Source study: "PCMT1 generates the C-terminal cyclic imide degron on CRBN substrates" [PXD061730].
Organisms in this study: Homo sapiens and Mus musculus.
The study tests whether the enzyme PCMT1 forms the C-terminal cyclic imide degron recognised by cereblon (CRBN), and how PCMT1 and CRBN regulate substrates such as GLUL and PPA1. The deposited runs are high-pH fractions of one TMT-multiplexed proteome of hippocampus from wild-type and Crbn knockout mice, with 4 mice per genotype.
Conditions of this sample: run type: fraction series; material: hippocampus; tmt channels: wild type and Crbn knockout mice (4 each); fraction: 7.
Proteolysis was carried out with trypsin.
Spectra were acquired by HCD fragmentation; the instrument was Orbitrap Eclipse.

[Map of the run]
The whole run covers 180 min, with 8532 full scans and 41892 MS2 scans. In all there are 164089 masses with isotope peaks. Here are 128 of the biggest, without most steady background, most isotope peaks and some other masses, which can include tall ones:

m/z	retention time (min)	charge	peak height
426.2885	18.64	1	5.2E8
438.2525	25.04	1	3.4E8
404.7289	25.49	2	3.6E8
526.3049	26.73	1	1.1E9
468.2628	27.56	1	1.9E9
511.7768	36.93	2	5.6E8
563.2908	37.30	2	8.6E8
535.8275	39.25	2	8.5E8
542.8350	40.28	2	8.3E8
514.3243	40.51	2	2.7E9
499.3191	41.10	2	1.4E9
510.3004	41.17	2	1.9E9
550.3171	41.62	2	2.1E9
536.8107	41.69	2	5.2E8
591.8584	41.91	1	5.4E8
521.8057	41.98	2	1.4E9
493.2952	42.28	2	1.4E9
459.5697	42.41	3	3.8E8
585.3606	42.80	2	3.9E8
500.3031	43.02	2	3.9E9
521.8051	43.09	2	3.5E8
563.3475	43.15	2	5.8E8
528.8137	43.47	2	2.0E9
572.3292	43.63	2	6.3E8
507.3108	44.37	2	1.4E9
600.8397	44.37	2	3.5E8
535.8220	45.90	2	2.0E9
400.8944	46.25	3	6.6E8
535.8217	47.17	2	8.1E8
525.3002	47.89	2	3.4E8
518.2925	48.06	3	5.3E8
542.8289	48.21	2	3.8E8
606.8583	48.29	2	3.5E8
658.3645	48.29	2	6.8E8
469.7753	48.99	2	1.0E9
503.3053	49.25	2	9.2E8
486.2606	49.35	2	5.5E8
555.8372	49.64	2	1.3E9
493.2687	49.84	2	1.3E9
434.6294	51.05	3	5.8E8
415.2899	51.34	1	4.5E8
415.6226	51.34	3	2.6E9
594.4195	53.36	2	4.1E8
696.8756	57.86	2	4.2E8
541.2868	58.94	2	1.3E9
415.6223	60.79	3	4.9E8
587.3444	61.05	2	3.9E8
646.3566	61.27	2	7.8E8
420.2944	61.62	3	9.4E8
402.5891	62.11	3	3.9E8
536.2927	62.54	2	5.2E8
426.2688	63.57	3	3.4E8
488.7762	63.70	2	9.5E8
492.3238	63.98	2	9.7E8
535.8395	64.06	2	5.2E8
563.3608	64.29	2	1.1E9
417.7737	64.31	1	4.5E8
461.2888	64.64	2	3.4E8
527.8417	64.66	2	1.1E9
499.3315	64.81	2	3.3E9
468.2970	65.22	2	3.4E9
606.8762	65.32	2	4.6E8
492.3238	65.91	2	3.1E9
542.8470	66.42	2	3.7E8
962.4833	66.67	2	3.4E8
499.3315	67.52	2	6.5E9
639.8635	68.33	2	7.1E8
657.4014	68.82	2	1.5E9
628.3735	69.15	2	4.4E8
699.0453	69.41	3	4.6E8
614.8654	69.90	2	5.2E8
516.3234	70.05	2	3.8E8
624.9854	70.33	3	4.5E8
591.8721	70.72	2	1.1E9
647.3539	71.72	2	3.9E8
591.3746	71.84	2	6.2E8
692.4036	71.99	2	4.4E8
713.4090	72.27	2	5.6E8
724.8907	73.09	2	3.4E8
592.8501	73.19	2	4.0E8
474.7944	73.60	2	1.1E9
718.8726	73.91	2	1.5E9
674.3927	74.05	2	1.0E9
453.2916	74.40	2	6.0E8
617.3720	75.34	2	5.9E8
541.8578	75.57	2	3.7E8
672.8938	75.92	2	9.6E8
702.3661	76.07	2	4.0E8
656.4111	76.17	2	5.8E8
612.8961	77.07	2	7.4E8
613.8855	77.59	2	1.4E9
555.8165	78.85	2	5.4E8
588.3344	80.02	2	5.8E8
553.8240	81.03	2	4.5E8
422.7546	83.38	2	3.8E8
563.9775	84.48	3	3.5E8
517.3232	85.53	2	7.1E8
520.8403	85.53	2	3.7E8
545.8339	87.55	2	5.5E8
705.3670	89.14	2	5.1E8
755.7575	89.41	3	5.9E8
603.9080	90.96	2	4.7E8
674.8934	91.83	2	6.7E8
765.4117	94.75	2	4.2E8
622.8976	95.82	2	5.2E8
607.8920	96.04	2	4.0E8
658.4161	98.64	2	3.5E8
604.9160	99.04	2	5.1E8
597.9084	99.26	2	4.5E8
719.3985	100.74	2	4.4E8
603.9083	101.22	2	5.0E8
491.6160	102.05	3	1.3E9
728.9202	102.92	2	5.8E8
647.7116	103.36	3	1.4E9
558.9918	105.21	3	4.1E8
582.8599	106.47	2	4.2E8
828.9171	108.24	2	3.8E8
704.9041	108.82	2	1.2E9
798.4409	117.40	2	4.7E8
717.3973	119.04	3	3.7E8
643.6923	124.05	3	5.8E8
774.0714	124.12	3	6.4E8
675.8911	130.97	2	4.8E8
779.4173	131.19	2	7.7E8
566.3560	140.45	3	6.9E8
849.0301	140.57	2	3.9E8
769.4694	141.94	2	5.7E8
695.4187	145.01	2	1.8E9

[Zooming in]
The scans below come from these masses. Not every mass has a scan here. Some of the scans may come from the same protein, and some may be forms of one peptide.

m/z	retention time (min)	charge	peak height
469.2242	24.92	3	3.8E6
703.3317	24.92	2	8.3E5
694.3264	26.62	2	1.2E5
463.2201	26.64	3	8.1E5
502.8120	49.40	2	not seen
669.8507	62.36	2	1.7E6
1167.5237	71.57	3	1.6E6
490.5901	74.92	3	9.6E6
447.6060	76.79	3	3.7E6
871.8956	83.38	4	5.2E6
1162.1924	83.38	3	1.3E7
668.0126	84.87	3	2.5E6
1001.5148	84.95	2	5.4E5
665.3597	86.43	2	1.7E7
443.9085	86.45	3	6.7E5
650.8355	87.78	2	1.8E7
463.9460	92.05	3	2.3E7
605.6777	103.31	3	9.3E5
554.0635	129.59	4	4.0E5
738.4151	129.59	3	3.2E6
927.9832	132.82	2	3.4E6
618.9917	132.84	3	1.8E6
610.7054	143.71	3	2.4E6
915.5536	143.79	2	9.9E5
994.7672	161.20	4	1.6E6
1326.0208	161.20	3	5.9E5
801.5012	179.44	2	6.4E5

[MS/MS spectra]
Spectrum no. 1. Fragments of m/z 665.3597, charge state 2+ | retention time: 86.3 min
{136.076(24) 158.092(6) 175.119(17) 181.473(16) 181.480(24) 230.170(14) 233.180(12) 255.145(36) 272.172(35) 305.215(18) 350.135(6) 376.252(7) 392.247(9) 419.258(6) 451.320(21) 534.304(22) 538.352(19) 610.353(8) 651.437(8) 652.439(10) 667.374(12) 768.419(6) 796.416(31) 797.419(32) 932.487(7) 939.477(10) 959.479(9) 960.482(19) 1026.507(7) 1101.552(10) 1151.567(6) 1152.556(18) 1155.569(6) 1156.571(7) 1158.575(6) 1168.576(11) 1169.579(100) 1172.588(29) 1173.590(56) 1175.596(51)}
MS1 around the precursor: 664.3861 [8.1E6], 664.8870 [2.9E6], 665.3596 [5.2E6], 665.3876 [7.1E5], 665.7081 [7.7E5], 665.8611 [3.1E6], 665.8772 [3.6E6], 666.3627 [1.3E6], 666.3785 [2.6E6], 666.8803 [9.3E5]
Peptide matches:
  [+304.2071]-SFAGEYVPR	confident
From: Tyrosine-protein phosphatase non-receptor type substrate 1 (Sirpa, P97797)
Annotation:
- immonium Y, 136.08
- y1-NH3, 158.09
- y1, 175.12
- y2-NH3, 255.15
- y2, 272.17
- intact tag, 305.22
- internal-GEY, 350.14
- b1, 392.25
- y4, 534.30
- b3, 610.35
- b4, 667.37
- a5, 768.42
- b5, 796.42
- b6, 959.48

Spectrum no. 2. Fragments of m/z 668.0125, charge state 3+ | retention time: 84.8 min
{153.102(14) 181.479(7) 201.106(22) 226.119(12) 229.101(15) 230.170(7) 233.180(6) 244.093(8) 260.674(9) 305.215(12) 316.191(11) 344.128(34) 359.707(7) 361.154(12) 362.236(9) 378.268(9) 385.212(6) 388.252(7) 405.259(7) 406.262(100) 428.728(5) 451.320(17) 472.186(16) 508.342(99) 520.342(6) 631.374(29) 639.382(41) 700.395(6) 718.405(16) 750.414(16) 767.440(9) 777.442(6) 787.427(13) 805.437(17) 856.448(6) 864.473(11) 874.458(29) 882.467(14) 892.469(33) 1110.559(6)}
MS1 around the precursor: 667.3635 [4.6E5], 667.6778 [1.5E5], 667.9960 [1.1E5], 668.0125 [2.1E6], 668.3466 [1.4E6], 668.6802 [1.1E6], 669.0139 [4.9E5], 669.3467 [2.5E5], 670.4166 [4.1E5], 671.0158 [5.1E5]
Peptide matches:
  [+304.2071]-TPQSSSPMDQMGK[+304.2071]	confident
From: AT-rich interactive domain-containing protein 1A (Arid1a, A2BH40)
Annotation:
- internal-PM-CO, 201.11
- internal-PQ, 226.12
- internal-PM, 229.10
- internal-DQ, 244.09
- intact tag, 305.22
- internal-PMD, 344.13
- a1, 378.27
- b1, 406.26
- y1, 451.32
- internal-PMDQ, 472.19
- y2, 508.34
- b3, 631.37
- y3, 639.38
- b4-H2O, 700.40
- b4, 718.41
- y4-NH3, 750.41
- y4, 767.44
- a5, 777.44
- b5-H2O, 787.43
- b5, 805.44
- a6, 864.47
- b6-H2O, 874.46
- y5, 882.47
- b6, 892.47
- y7, 1110.56

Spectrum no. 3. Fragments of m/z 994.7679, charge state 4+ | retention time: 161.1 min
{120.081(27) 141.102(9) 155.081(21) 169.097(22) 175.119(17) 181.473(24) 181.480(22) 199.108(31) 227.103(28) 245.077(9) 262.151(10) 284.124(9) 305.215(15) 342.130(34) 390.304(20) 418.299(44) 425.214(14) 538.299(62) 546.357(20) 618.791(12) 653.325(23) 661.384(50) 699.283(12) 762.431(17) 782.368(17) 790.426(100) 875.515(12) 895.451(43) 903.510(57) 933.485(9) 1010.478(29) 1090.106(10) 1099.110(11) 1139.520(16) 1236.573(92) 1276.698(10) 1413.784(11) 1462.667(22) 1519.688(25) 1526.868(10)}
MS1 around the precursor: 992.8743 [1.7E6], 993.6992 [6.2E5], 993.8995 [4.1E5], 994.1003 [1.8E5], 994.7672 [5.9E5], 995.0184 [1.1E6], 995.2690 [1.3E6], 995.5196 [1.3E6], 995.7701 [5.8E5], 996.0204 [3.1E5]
Peptide matches:
  [+304.2071]-IQDEIPALSVSRPQTGLSFLGPEPEDLEDLYSR	confident
From: 26S proteasome regulatory subunit 6B (Psmc4, P54775)
Annotation:
- immonium F, 120.08
- internal-PA-CO, 141.10
- internal-GP, 155.08
- internal-PA, 169.10
- y1, 175.12
- internal-PE-CO, 199.11
- internal-PE, 227.10
- internal-DE, 245.08
- y2, 262.15
- internal-GPE, 284.12
- intact tag, 305.22
- internal-PED, 342.13
- a1, 390.30
- b1, 418.30
- y3, 425.21
- y4, 538.30
- b2, 546.36
- y10^2, 618.79
- y5, 653.33
- b3, 661.38
- internal-PEDLED, 699.28
- a4, 762.43
- y6, 782.37
- b4, 790.43
- a5, 875.52
- y7, 895.45
- b5, 903.51
- y8, 1010.48
- b18-H2O^2, 1090.11
- b18^2, 1099.11
- y9, 1139.52
- y10, 1236.57
- y12, 1462.67
- y13, 1519.69

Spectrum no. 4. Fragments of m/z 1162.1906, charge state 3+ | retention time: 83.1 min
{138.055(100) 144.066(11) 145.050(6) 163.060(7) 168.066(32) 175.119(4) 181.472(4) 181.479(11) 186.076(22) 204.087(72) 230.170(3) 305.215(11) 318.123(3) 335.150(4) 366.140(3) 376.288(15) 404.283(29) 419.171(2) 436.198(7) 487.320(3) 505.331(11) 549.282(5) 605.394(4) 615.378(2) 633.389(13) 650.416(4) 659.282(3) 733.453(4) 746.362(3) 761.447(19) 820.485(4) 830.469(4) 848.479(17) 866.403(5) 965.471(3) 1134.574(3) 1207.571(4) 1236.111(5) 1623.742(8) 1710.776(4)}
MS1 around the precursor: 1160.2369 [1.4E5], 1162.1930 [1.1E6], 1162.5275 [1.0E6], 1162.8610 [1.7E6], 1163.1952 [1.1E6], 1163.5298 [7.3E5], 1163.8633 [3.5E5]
Peptide matches:
  [+304.2071]-VTQQSPTSMNQVN[+1216.4229]LTC[+57.0215]R	probable
From: Tyrosine-protein phosphatase non-receptor type substrate 1 (Sirpa, P97797)
Annotation:
- oxonium HexNAc fragment, 138.06
- oxonium HexNAc fragment, 144.07
- oxonium HexNAc-2H2O, 168.07
- y1, 175.12
- oxonium HexNAc-H2O, 186.08
- oxonium HexNAc, 204.09
- intact tag, 305.22
- y2-NH3, 318.12
- y2, 335.15
- oxonium HexHexNAc, 366.14
- a1, 376.29
- b1, 404.28
- y3-NH3, 419.17
- y3, 436.20
- b2-H2O, 487.32
- b2, 505.33
- y4, 549.28
- a3, 605.39
- b3-H2O, 615.38
- b3, 633.39
- internal-PTSMNQ, 659.28
- a4, 733.45
- b4, 761.45
- a5, 820.49
- b5-H2O, 830.47
- b5, 848.48
- Y0^2, 1134.57
- Y1^2, 1236.11

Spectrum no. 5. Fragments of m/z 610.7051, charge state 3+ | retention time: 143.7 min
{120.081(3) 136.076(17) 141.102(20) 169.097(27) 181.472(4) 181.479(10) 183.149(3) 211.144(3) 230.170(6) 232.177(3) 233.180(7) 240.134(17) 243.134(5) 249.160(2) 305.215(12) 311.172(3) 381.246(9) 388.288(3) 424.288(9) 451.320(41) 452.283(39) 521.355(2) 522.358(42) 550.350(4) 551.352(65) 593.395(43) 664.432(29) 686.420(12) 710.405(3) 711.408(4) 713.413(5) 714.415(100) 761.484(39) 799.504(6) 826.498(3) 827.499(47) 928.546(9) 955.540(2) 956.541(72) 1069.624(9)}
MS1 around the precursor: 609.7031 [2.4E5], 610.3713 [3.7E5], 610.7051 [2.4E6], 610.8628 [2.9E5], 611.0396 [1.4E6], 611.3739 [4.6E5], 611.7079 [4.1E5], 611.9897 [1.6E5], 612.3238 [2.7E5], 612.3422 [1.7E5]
Peptide matches:
  [+304.2071]-FVYLELPAAAK[+304.2071]	confident
From: Reelin (Reln, Q60841)
Annotation:
- immonium F, 120.08
- immonium Y, 136.08
- internal-PA-CO, 141.10
- internal-PA, 169.10
- internal-LP-CO, 183.15
- internal-LP, 211.14
- internal-PAA, 240.13
- internal-LE, 243.13
- intact tag, 305.22
- internal-PAAA, 311.17
- y5^2, 381.25
- a1, 424.29
- y1, 451.32
- b1, 452.28
- y2, 522.36
- b2, 551.35
- y3, 593.40
- y4, 664.43
- a3, 686.42
- b3, 714.42
- y5, 761.48
- a4, 799.50
- b4, 827.50
- a5, 928.55
- b5, 956.54
- b6, 1069.62

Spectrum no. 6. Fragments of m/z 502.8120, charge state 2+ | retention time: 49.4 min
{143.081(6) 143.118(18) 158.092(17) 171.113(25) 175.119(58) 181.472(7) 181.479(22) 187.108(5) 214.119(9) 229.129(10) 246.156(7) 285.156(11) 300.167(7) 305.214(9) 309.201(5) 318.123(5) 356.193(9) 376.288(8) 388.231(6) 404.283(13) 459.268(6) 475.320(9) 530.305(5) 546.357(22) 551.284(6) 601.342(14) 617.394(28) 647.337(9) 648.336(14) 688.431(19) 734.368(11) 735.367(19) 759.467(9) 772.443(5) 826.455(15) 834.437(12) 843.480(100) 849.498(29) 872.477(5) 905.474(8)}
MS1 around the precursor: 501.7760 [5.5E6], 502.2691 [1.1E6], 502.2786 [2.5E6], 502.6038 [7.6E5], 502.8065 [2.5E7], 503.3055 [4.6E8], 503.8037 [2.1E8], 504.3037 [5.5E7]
Peptide matches:
  [+304.2071]-VAAAAAAR	confident
From: Dystonin (Dst, S4R1P5)
Annotation:
- y1-NH3, 158.09
- y1, 175.12
- internal-AAA, 214.12
- y2-NH3, 229.13
- y2, 246.16
- internal-AAAA, 285.16
- y3-NH3, 300.17
- intact tag, 305.21
- a1, 376.29
- y4, 388.23
- b1, 404.28
- y5, 459.27
- b2, 475.32
- y6, 530.31
- b3, 546.36
- y7, 601.34
- b4, 617.39
- b5, 688.43
- b6, 759.47

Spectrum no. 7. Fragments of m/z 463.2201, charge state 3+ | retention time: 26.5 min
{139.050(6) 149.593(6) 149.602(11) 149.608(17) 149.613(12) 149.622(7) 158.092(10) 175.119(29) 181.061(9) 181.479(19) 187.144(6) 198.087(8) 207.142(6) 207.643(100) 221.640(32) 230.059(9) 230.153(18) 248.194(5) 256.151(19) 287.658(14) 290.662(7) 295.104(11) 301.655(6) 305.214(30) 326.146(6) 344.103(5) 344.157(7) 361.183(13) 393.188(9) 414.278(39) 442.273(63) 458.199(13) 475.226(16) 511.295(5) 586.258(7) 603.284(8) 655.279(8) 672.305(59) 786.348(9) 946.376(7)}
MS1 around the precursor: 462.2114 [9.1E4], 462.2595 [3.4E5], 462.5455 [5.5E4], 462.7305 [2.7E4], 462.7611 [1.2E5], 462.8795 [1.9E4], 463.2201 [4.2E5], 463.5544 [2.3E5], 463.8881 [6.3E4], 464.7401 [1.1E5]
Peptide matches:
  [+304.2071]-HC[+57.0215]NS[-18.0106]QNGER	probable
From: Cytosolic acyl coenzyme A thioester hydrolase (Acot7, Q91V12)
Annotation:
- y1-NH3, 158.09
- y1, 175.12
- internal-S[-18.0106]Q, 198.09
- b1^2, 221.64
- b2^2, 301.66
- intact tag, 305.21
- internal-C[+57.0215]NS[-18.0106], 344.10
- y3-NH3, 344.16
- y3, 361.18
- b4^2, 393.19
- a1, 414.28
- b1, 442.27
- y4-NH3, 458.20
- y4, 475.23
- y5-NH3, 586.26
- y5, 603.28
- y6-NH3, 655.28
- y6, 672.31
- y7, 786.35
- y8, 946.38

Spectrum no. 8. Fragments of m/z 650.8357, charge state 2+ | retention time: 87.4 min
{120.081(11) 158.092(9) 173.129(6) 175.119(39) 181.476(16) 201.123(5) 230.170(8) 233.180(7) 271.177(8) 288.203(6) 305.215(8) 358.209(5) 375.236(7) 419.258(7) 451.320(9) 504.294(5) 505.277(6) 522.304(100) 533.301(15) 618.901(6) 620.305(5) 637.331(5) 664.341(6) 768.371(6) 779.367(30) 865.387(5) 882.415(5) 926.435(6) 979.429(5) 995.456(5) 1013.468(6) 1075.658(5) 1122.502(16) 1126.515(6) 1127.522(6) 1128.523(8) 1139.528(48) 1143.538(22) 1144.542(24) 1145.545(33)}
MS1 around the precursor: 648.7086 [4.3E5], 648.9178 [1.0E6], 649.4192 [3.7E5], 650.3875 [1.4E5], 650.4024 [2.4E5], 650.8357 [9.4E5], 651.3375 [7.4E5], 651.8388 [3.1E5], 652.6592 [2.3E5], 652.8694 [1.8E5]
Peptide matches:
  [+304.2071]-NNMDFSIR	confident
From: Tyrosine-protein phosphatase non-receptor type substrate 1 (Sirpa, P97797) (or a close relative)
Annotation:
- immonium F, 120.08
- y1-NH3, 158.09
- internal-SI-CO, 173.13
- y1, 175.12
- internal-SI, 201.12
- y2-NH3, 271.18
- y2, 288.20
- intact tag, 305.22
- y3-NH3, 358.21
- y3, 375.24
- b1, 419.26
- y4-H2O, 504.29
- y4-NH3, 505.28
- y4, 522.30
- b2, 533.30
- y5-NH3, 620.31
- y5, 637.33
- b3, 664.34
- y6, 768.37
- b4, 779.37
- y7-NH3, 865.39
- y7, 882.42
- b5, 926.44
- b6-H2O, 995.46
- b6, 1013.47

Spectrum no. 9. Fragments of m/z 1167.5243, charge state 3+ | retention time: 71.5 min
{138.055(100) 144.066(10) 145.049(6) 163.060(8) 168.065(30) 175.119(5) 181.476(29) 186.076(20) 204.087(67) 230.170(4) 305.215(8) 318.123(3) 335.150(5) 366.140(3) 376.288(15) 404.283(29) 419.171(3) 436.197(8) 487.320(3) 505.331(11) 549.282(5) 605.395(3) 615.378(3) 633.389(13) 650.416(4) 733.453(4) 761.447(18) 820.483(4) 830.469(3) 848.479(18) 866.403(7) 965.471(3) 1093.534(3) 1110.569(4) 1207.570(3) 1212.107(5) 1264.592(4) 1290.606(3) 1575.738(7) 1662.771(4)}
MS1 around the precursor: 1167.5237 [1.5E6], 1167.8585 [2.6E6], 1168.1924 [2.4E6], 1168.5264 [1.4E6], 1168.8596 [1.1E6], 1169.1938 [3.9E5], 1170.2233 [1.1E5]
Peptide matches: not identified

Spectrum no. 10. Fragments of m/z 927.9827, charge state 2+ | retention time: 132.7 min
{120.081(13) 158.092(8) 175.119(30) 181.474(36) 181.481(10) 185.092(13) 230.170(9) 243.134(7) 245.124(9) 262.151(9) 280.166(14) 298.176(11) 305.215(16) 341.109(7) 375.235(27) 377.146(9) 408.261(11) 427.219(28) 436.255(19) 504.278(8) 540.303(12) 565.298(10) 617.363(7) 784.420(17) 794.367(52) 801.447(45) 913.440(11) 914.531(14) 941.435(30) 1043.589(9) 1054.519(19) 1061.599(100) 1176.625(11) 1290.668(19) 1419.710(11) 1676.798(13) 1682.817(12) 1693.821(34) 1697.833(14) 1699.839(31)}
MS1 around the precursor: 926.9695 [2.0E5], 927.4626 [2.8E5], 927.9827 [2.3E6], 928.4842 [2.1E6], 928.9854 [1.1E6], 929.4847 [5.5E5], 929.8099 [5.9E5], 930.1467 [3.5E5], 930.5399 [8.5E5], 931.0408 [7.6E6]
Peptide matches:
  [+304.2071]-MENDFLPSLELSR	confident
From: Inositol polyphosphate 5-phosphatase OCRL (Ocrl, Q6NVF0)
Annotation:
- immonium F, 120.08
- y1-NH3, 158.09
- y1, 175.12
- internal-PS, 185.09
- internal-LE, 243.13
- y2-NH3, 245.12
- y2, 262.15
- internal-LPS-H2O, 280.17
- internal-LPS, 298.18
- intact tag, 305.22
- y3, 375.24
- internal-NDF, 377.15
- a1, 408.26
- internal-PSLE, 427.22
- b1, 436.26
- y4, 504.28
- internal-PSLEL, 540.30
- b2, 565.30
- y5, 617.36
- y7-NH3, 784.42
- b4, 794.37
- y7, 801.45
- a5, 913.44
- y8, 914.53
- b5, 941.44
- y9-H2O, 1043.59
- b6, 1054.52
- y9, 1061.60
- y10, 1176.63
- y11, 1290.67
- y12, 1419.71

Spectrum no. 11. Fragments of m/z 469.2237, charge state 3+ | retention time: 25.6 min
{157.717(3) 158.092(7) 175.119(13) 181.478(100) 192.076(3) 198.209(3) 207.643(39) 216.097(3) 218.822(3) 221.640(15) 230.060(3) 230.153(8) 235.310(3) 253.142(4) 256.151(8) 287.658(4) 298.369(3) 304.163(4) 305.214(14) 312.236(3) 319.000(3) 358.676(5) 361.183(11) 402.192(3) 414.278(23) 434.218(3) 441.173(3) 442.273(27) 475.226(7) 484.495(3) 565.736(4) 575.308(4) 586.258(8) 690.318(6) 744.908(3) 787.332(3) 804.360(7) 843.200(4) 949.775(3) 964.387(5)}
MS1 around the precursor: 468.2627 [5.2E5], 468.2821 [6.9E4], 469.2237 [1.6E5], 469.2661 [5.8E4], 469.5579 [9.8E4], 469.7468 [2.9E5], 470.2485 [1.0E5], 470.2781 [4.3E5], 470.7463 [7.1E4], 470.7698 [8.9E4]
Compared with scan 7, the neutral mass is about 18.01 Da heavier. Recurring here: that scan's b1, b1^2, y1, y3 and y4. Shifted by that mass, divided by the ion's charge: that scan's b4^2 to 402.19, y6 to 690.32, y7 to 804.36, y8 to 964.39.
Peptide matches:
  [+304.2071]-HC[+57.0215]NSQNGER	confident
From: Cytosolic acyl coenzyme A thioester hydrolase (Acot7, Q91V12)
Annotation:
- y1-NH3, 158.09
- y1, 175.12
- b1^2, 221.64
- y2, 304.16
- intact tag, 305.21
- b3^2, 358.68
- y3, 361.18
- b4^2, 402.19
- a1, 414.28
- b1, 442.27
- y4, 475.23
- y5-NH3, 586.26
- y6, 690.32
- y7-NH3, 787.33
- y7, 804.36
- y8, 964.39

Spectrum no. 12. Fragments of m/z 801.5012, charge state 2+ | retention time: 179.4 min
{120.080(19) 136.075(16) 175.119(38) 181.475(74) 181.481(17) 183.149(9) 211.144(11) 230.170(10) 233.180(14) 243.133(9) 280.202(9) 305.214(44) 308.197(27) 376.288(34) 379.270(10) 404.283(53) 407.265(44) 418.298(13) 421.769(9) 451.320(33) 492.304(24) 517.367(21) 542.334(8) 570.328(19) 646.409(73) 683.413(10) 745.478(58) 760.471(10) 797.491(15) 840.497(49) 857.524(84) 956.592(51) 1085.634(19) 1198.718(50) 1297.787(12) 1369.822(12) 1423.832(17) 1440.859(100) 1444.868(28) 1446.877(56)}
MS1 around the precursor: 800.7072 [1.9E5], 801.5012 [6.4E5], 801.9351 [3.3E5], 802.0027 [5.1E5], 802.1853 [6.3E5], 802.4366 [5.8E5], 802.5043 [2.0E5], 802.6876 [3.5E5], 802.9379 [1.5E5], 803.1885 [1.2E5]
Peptide matches:
  [+304.2071]-VLEVPPIVYLR	confident
From: Cytosolic acyl coenzyme A thioester hydrolase (Acot7, Q91V12)
Annotation:
- immonium Y, 136.08
- y1, 175.12
- internal-PI-CO, 183.15
- internal-PI, 211.14
- internal-LE, 243.13
- intact tag, 305.21
- internal-PPI, 308.20
- a1, 376.29
- b1, 404.28
- internal-VPPI, 407.27
- b2, 517.37
- internal-PPIVY, 570.33
- b3, 646.41
- internal-PPIVYL, 683.41
- b4, 745.48
- y6, 760.47
- y7-NH3, 840.50
- y7, 857.52
- y8, 956.59
- y9, 1085.63
- y10, 1198.72

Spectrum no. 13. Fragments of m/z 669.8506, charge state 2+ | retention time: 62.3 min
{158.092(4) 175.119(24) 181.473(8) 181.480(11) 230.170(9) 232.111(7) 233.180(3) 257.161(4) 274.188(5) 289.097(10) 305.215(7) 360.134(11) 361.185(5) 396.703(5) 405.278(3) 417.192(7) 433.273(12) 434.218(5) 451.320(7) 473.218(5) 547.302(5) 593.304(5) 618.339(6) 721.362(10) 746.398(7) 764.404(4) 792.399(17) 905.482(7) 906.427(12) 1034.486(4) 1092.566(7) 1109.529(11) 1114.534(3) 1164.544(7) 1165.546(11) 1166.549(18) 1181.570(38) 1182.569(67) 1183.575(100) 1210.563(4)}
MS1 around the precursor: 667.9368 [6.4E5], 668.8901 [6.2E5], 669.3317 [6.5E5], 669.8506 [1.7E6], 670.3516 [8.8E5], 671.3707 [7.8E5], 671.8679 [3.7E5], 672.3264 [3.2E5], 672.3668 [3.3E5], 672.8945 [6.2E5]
Peptide matches:
  [+304.2071]-QC[+57.0215]QALC[+57.0215]VR	confident
From: Ras and Rab interactor 1 (Rin1, Q921Q7)
Annotation:
- y1-NH3, 158.09
- y1, 175.12
- y2-NH3, 257.16
- y2, 274.19
- intact tag, 305.22
- internal-C[+57.0215]QA, 360.13
- a1, 405.28
- y3-NH3, 417.19
- b1, 433.27
- y3, 434.22
- internal-C[+57.0215]QAL, 473.22
- y4, 547.30
- b2, 593.30
- y5, 618.34
- b3, 721.36
- y6, 746.40
- a4, 764.40
- b4, 792.40
- b5, 905.48
- y7, 906.43

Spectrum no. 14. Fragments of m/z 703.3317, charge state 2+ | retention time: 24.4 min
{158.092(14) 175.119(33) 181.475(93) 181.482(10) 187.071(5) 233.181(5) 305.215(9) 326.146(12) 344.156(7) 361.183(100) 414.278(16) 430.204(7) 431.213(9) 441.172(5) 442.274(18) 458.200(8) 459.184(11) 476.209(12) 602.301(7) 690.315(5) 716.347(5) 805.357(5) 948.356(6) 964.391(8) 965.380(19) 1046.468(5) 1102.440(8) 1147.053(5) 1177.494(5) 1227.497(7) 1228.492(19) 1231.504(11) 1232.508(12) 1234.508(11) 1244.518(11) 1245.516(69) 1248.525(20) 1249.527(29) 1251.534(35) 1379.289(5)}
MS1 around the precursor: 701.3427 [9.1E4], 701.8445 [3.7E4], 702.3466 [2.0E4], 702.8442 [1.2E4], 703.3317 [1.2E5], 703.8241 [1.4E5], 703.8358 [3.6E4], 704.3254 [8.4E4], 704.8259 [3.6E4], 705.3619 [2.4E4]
The same neutral mass as scan 11, at another charge. The peaks in common include scan 11's b1, y1, y3, y6 and y8.
Peptide matches:
  [+304.2071]-HC[+57.0215]NSQNGER	probable
From: Cytosolic acyl coenzyme A thioester hydrolase (Acot7, Q91V12)
Annotation:
- y1-NH3, 158.09
- y1, 175.12
- intact tag, 305.22
- y3-NH3, 344.16
- y3, 361.18
- a1, 414.28
- b1, 442.27
- y4-NH3, 458.20
- b2, 602.30
- y6, 690.32
- b3, 716.35
- y8, 964.39

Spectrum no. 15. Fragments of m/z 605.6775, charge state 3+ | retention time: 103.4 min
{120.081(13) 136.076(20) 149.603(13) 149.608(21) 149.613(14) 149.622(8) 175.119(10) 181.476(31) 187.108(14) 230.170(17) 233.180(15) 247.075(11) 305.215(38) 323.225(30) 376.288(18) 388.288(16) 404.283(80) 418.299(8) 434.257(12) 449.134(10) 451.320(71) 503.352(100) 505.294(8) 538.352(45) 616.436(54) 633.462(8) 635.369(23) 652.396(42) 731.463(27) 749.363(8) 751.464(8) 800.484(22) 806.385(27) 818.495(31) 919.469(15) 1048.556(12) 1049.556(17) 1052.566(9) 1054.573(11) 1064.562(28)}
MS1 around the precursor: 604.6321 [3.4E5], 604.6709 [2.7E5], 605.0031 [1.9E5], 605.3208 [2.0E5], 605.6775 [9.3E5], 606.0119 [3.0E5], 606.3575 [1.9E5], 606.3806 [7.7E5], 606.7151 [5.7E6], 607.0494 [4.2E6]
Peptide matches:
  [+304.2071]-VVLN[+0.9840]SMDVNSK[+304.2071]	confident
From: Tyrosine-protein phosphatase non-receptor type substrate 1 (Sirpa, P97797)
Annotation:
- internal-MD, 247.08
- intact tag, 305.22
- a1, 376.29
- b1, 404.28
- internal-N[+0.9840]SMD, 449.13
- y1, 451.32
- b2, 503.35
- y2, 538.35
- b3, 616.44
- y3-NH3, 635.37
- y3, 652.40
- b4, 731.46
- y4, 751.46
- b5-H2O, 800.48
- b5, 818.50
- b7, 1064.56

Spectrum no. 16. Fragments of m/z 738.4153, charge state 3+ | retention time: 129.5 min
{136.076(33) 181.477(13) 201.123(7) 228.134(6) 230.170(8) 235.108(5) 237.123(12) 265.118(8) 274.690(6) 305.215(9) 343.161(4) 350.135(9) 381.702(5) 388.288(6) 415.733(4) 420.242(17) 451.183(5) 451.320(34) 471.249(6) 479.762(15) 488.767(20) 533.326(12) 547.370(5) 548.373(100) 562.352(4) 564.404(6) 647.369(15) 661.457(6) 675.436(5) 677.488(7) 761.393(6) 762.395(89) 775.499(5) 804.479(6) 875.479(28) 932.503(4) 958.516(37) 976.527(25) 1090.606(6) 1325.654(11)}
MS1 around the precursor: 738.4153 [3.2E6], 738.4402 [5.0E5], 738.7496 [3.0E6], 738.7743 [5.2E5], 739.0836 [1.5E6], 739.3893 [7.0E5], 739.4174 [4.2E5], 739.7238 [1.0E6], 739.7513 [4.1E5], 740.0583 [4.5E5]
Peptide matches:
  [+304.2071]-DINDITYADLNLPK[+304.2071]	confident
From: Tyrosine-protein phosphatase non-receptor type substrate 1 (Sirpa, P97797)
Annotation:
- immonium Y, 136.08
- internal-IN, 228.13
- internal-YA, 235.11
- internal-TY-CO, 237.12
- internal-TY, 265.12
- y2^2, 274.69
- intact tag, 305.22
- internal-IND, 343.16
- internal-YAD, 350.14
- b1, 420.24
- internal-TYAD, 451.18
- y1, 451.32
- b2, 533.33
- y2, 548.37
- b3, 647.37
- y3, 661.46
- b4, 762.40
- y4, 775.50
- b5, 875.48
- b6-H2O, 958.52
- b6, 976.53
- b9, 1325.65

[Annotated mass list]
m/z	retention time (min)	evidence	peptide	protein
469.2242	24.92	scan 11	[+304.2071]-HC[+57.0215]NSQNGER	Acot7
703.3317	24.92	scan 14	[+304.2071]-HC[+57.0215]NSQNGER	Acot7
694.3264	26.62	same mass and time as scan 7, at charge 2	[+304.2071]-HC[+57.0215]NS[-18.0106]QNGER	Acot7
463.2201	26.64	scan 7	[+304.2071]-HC[+57.0215]NS[-18.0106]QNGER	Acot7
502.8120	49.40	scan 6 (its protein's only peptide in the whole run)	[+304.2071]-VAAAAAAR	Dst (rests on one peptide)
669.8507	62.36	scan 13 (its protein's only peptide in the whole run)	[+304.2071]-QC[+57.0215]QALC[+57.0215]VR	Rin1 (rests on one peptide)
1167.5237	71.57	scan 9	not assigned	-
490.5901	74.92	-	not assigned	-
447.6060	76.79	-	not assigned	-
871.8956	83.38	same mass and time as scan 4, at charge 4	[+304.2071]-VTQQSPTSMNQVN[+1216.4229]LTC[+57.0215]R	Sirpa
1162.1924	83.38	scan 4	[+304.2071]-VTQQSPTSMNQVN[+1216.4229]LTC[+57.0215]R	Sirpa
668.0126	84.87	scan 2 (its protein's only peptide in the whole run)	[+304.2071]-TPQSSSPMDQMGK[+304.2071]	Arid1a (rests on one peptide)
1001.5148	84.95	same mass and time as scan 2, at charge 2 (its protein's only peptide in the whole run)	[+304.2071]-TPQSSSPMDQMGK[+304.2071]	Arid1a (rests on one peptide)
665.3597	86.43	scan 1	[+304.2071]-SFAGEYVPR	Sirpa
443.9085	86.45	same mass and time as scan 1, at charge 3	[+304.2071]-SFAGEYVPR	Sirpa
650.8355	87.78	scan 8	[+304.2071]-NNMDFSIR	Sirpa (or a close relative)
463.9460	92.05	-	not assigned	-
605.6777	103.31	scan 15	[+304.2071]-VVLN[+0.9840]SMDVNSK[+304.2071]	Sirpa
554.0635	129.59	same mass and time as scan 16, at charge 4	[+304.2071]-DINDITYADLNLPK[+304.2071]	Sirpa
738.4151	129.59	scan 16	[+304.2071]-DINDITYADLNLPK[+304.2071]	Sirpa
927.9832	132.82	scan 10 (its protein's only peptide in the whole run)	[+304.2071]-MENDFLPSLELSR	Ocrl (rests on one peptide)
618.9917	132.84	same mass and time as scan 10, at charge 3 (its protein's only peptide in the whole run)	[+304.2071]-MENDFLPSLELSR	Ocrl (rests on one peptide)
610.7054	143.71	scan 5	[+304.2071]-FVYLELPAAAK[+304.2071]	Reln
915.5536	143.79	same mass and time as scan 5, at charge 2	[+304.2071]-FVYLELPAAAK[+304.2071]	Reln
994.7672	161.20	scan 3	[+304.2071]-IQDEIPALSVSRPQTGLSFLGPEPEDLEDLYSR	Psmc4
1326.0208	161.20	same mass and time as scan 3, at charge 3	[+304.2071]-IQDEIPALSVSRPQTGLSFLGPEPEDLEDLYSR	Psmc4
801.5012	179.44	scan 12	[+304.2071]-VLEVPPIVYLR	Acot7

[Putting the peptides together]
- Scans 1, 4, 8, 15 and 16: 5 peptides of Tyrosine-protein phosphatase non-receptor type substrate 1 (Sirpa, P97797). These scans cover residues 81-89, 100-107, 216-226, 259-275 and 434-447 of its 513 residues. 1 of the peptides could also come from a close relative.
- Scans 7, 11, 12 and 14: 2 peptides of Cytosolic acyl coenzyme A thioester hydrolase (Acot7, Q91V12). These scans cover residues 92-100 and 174-184 of its 381 residues.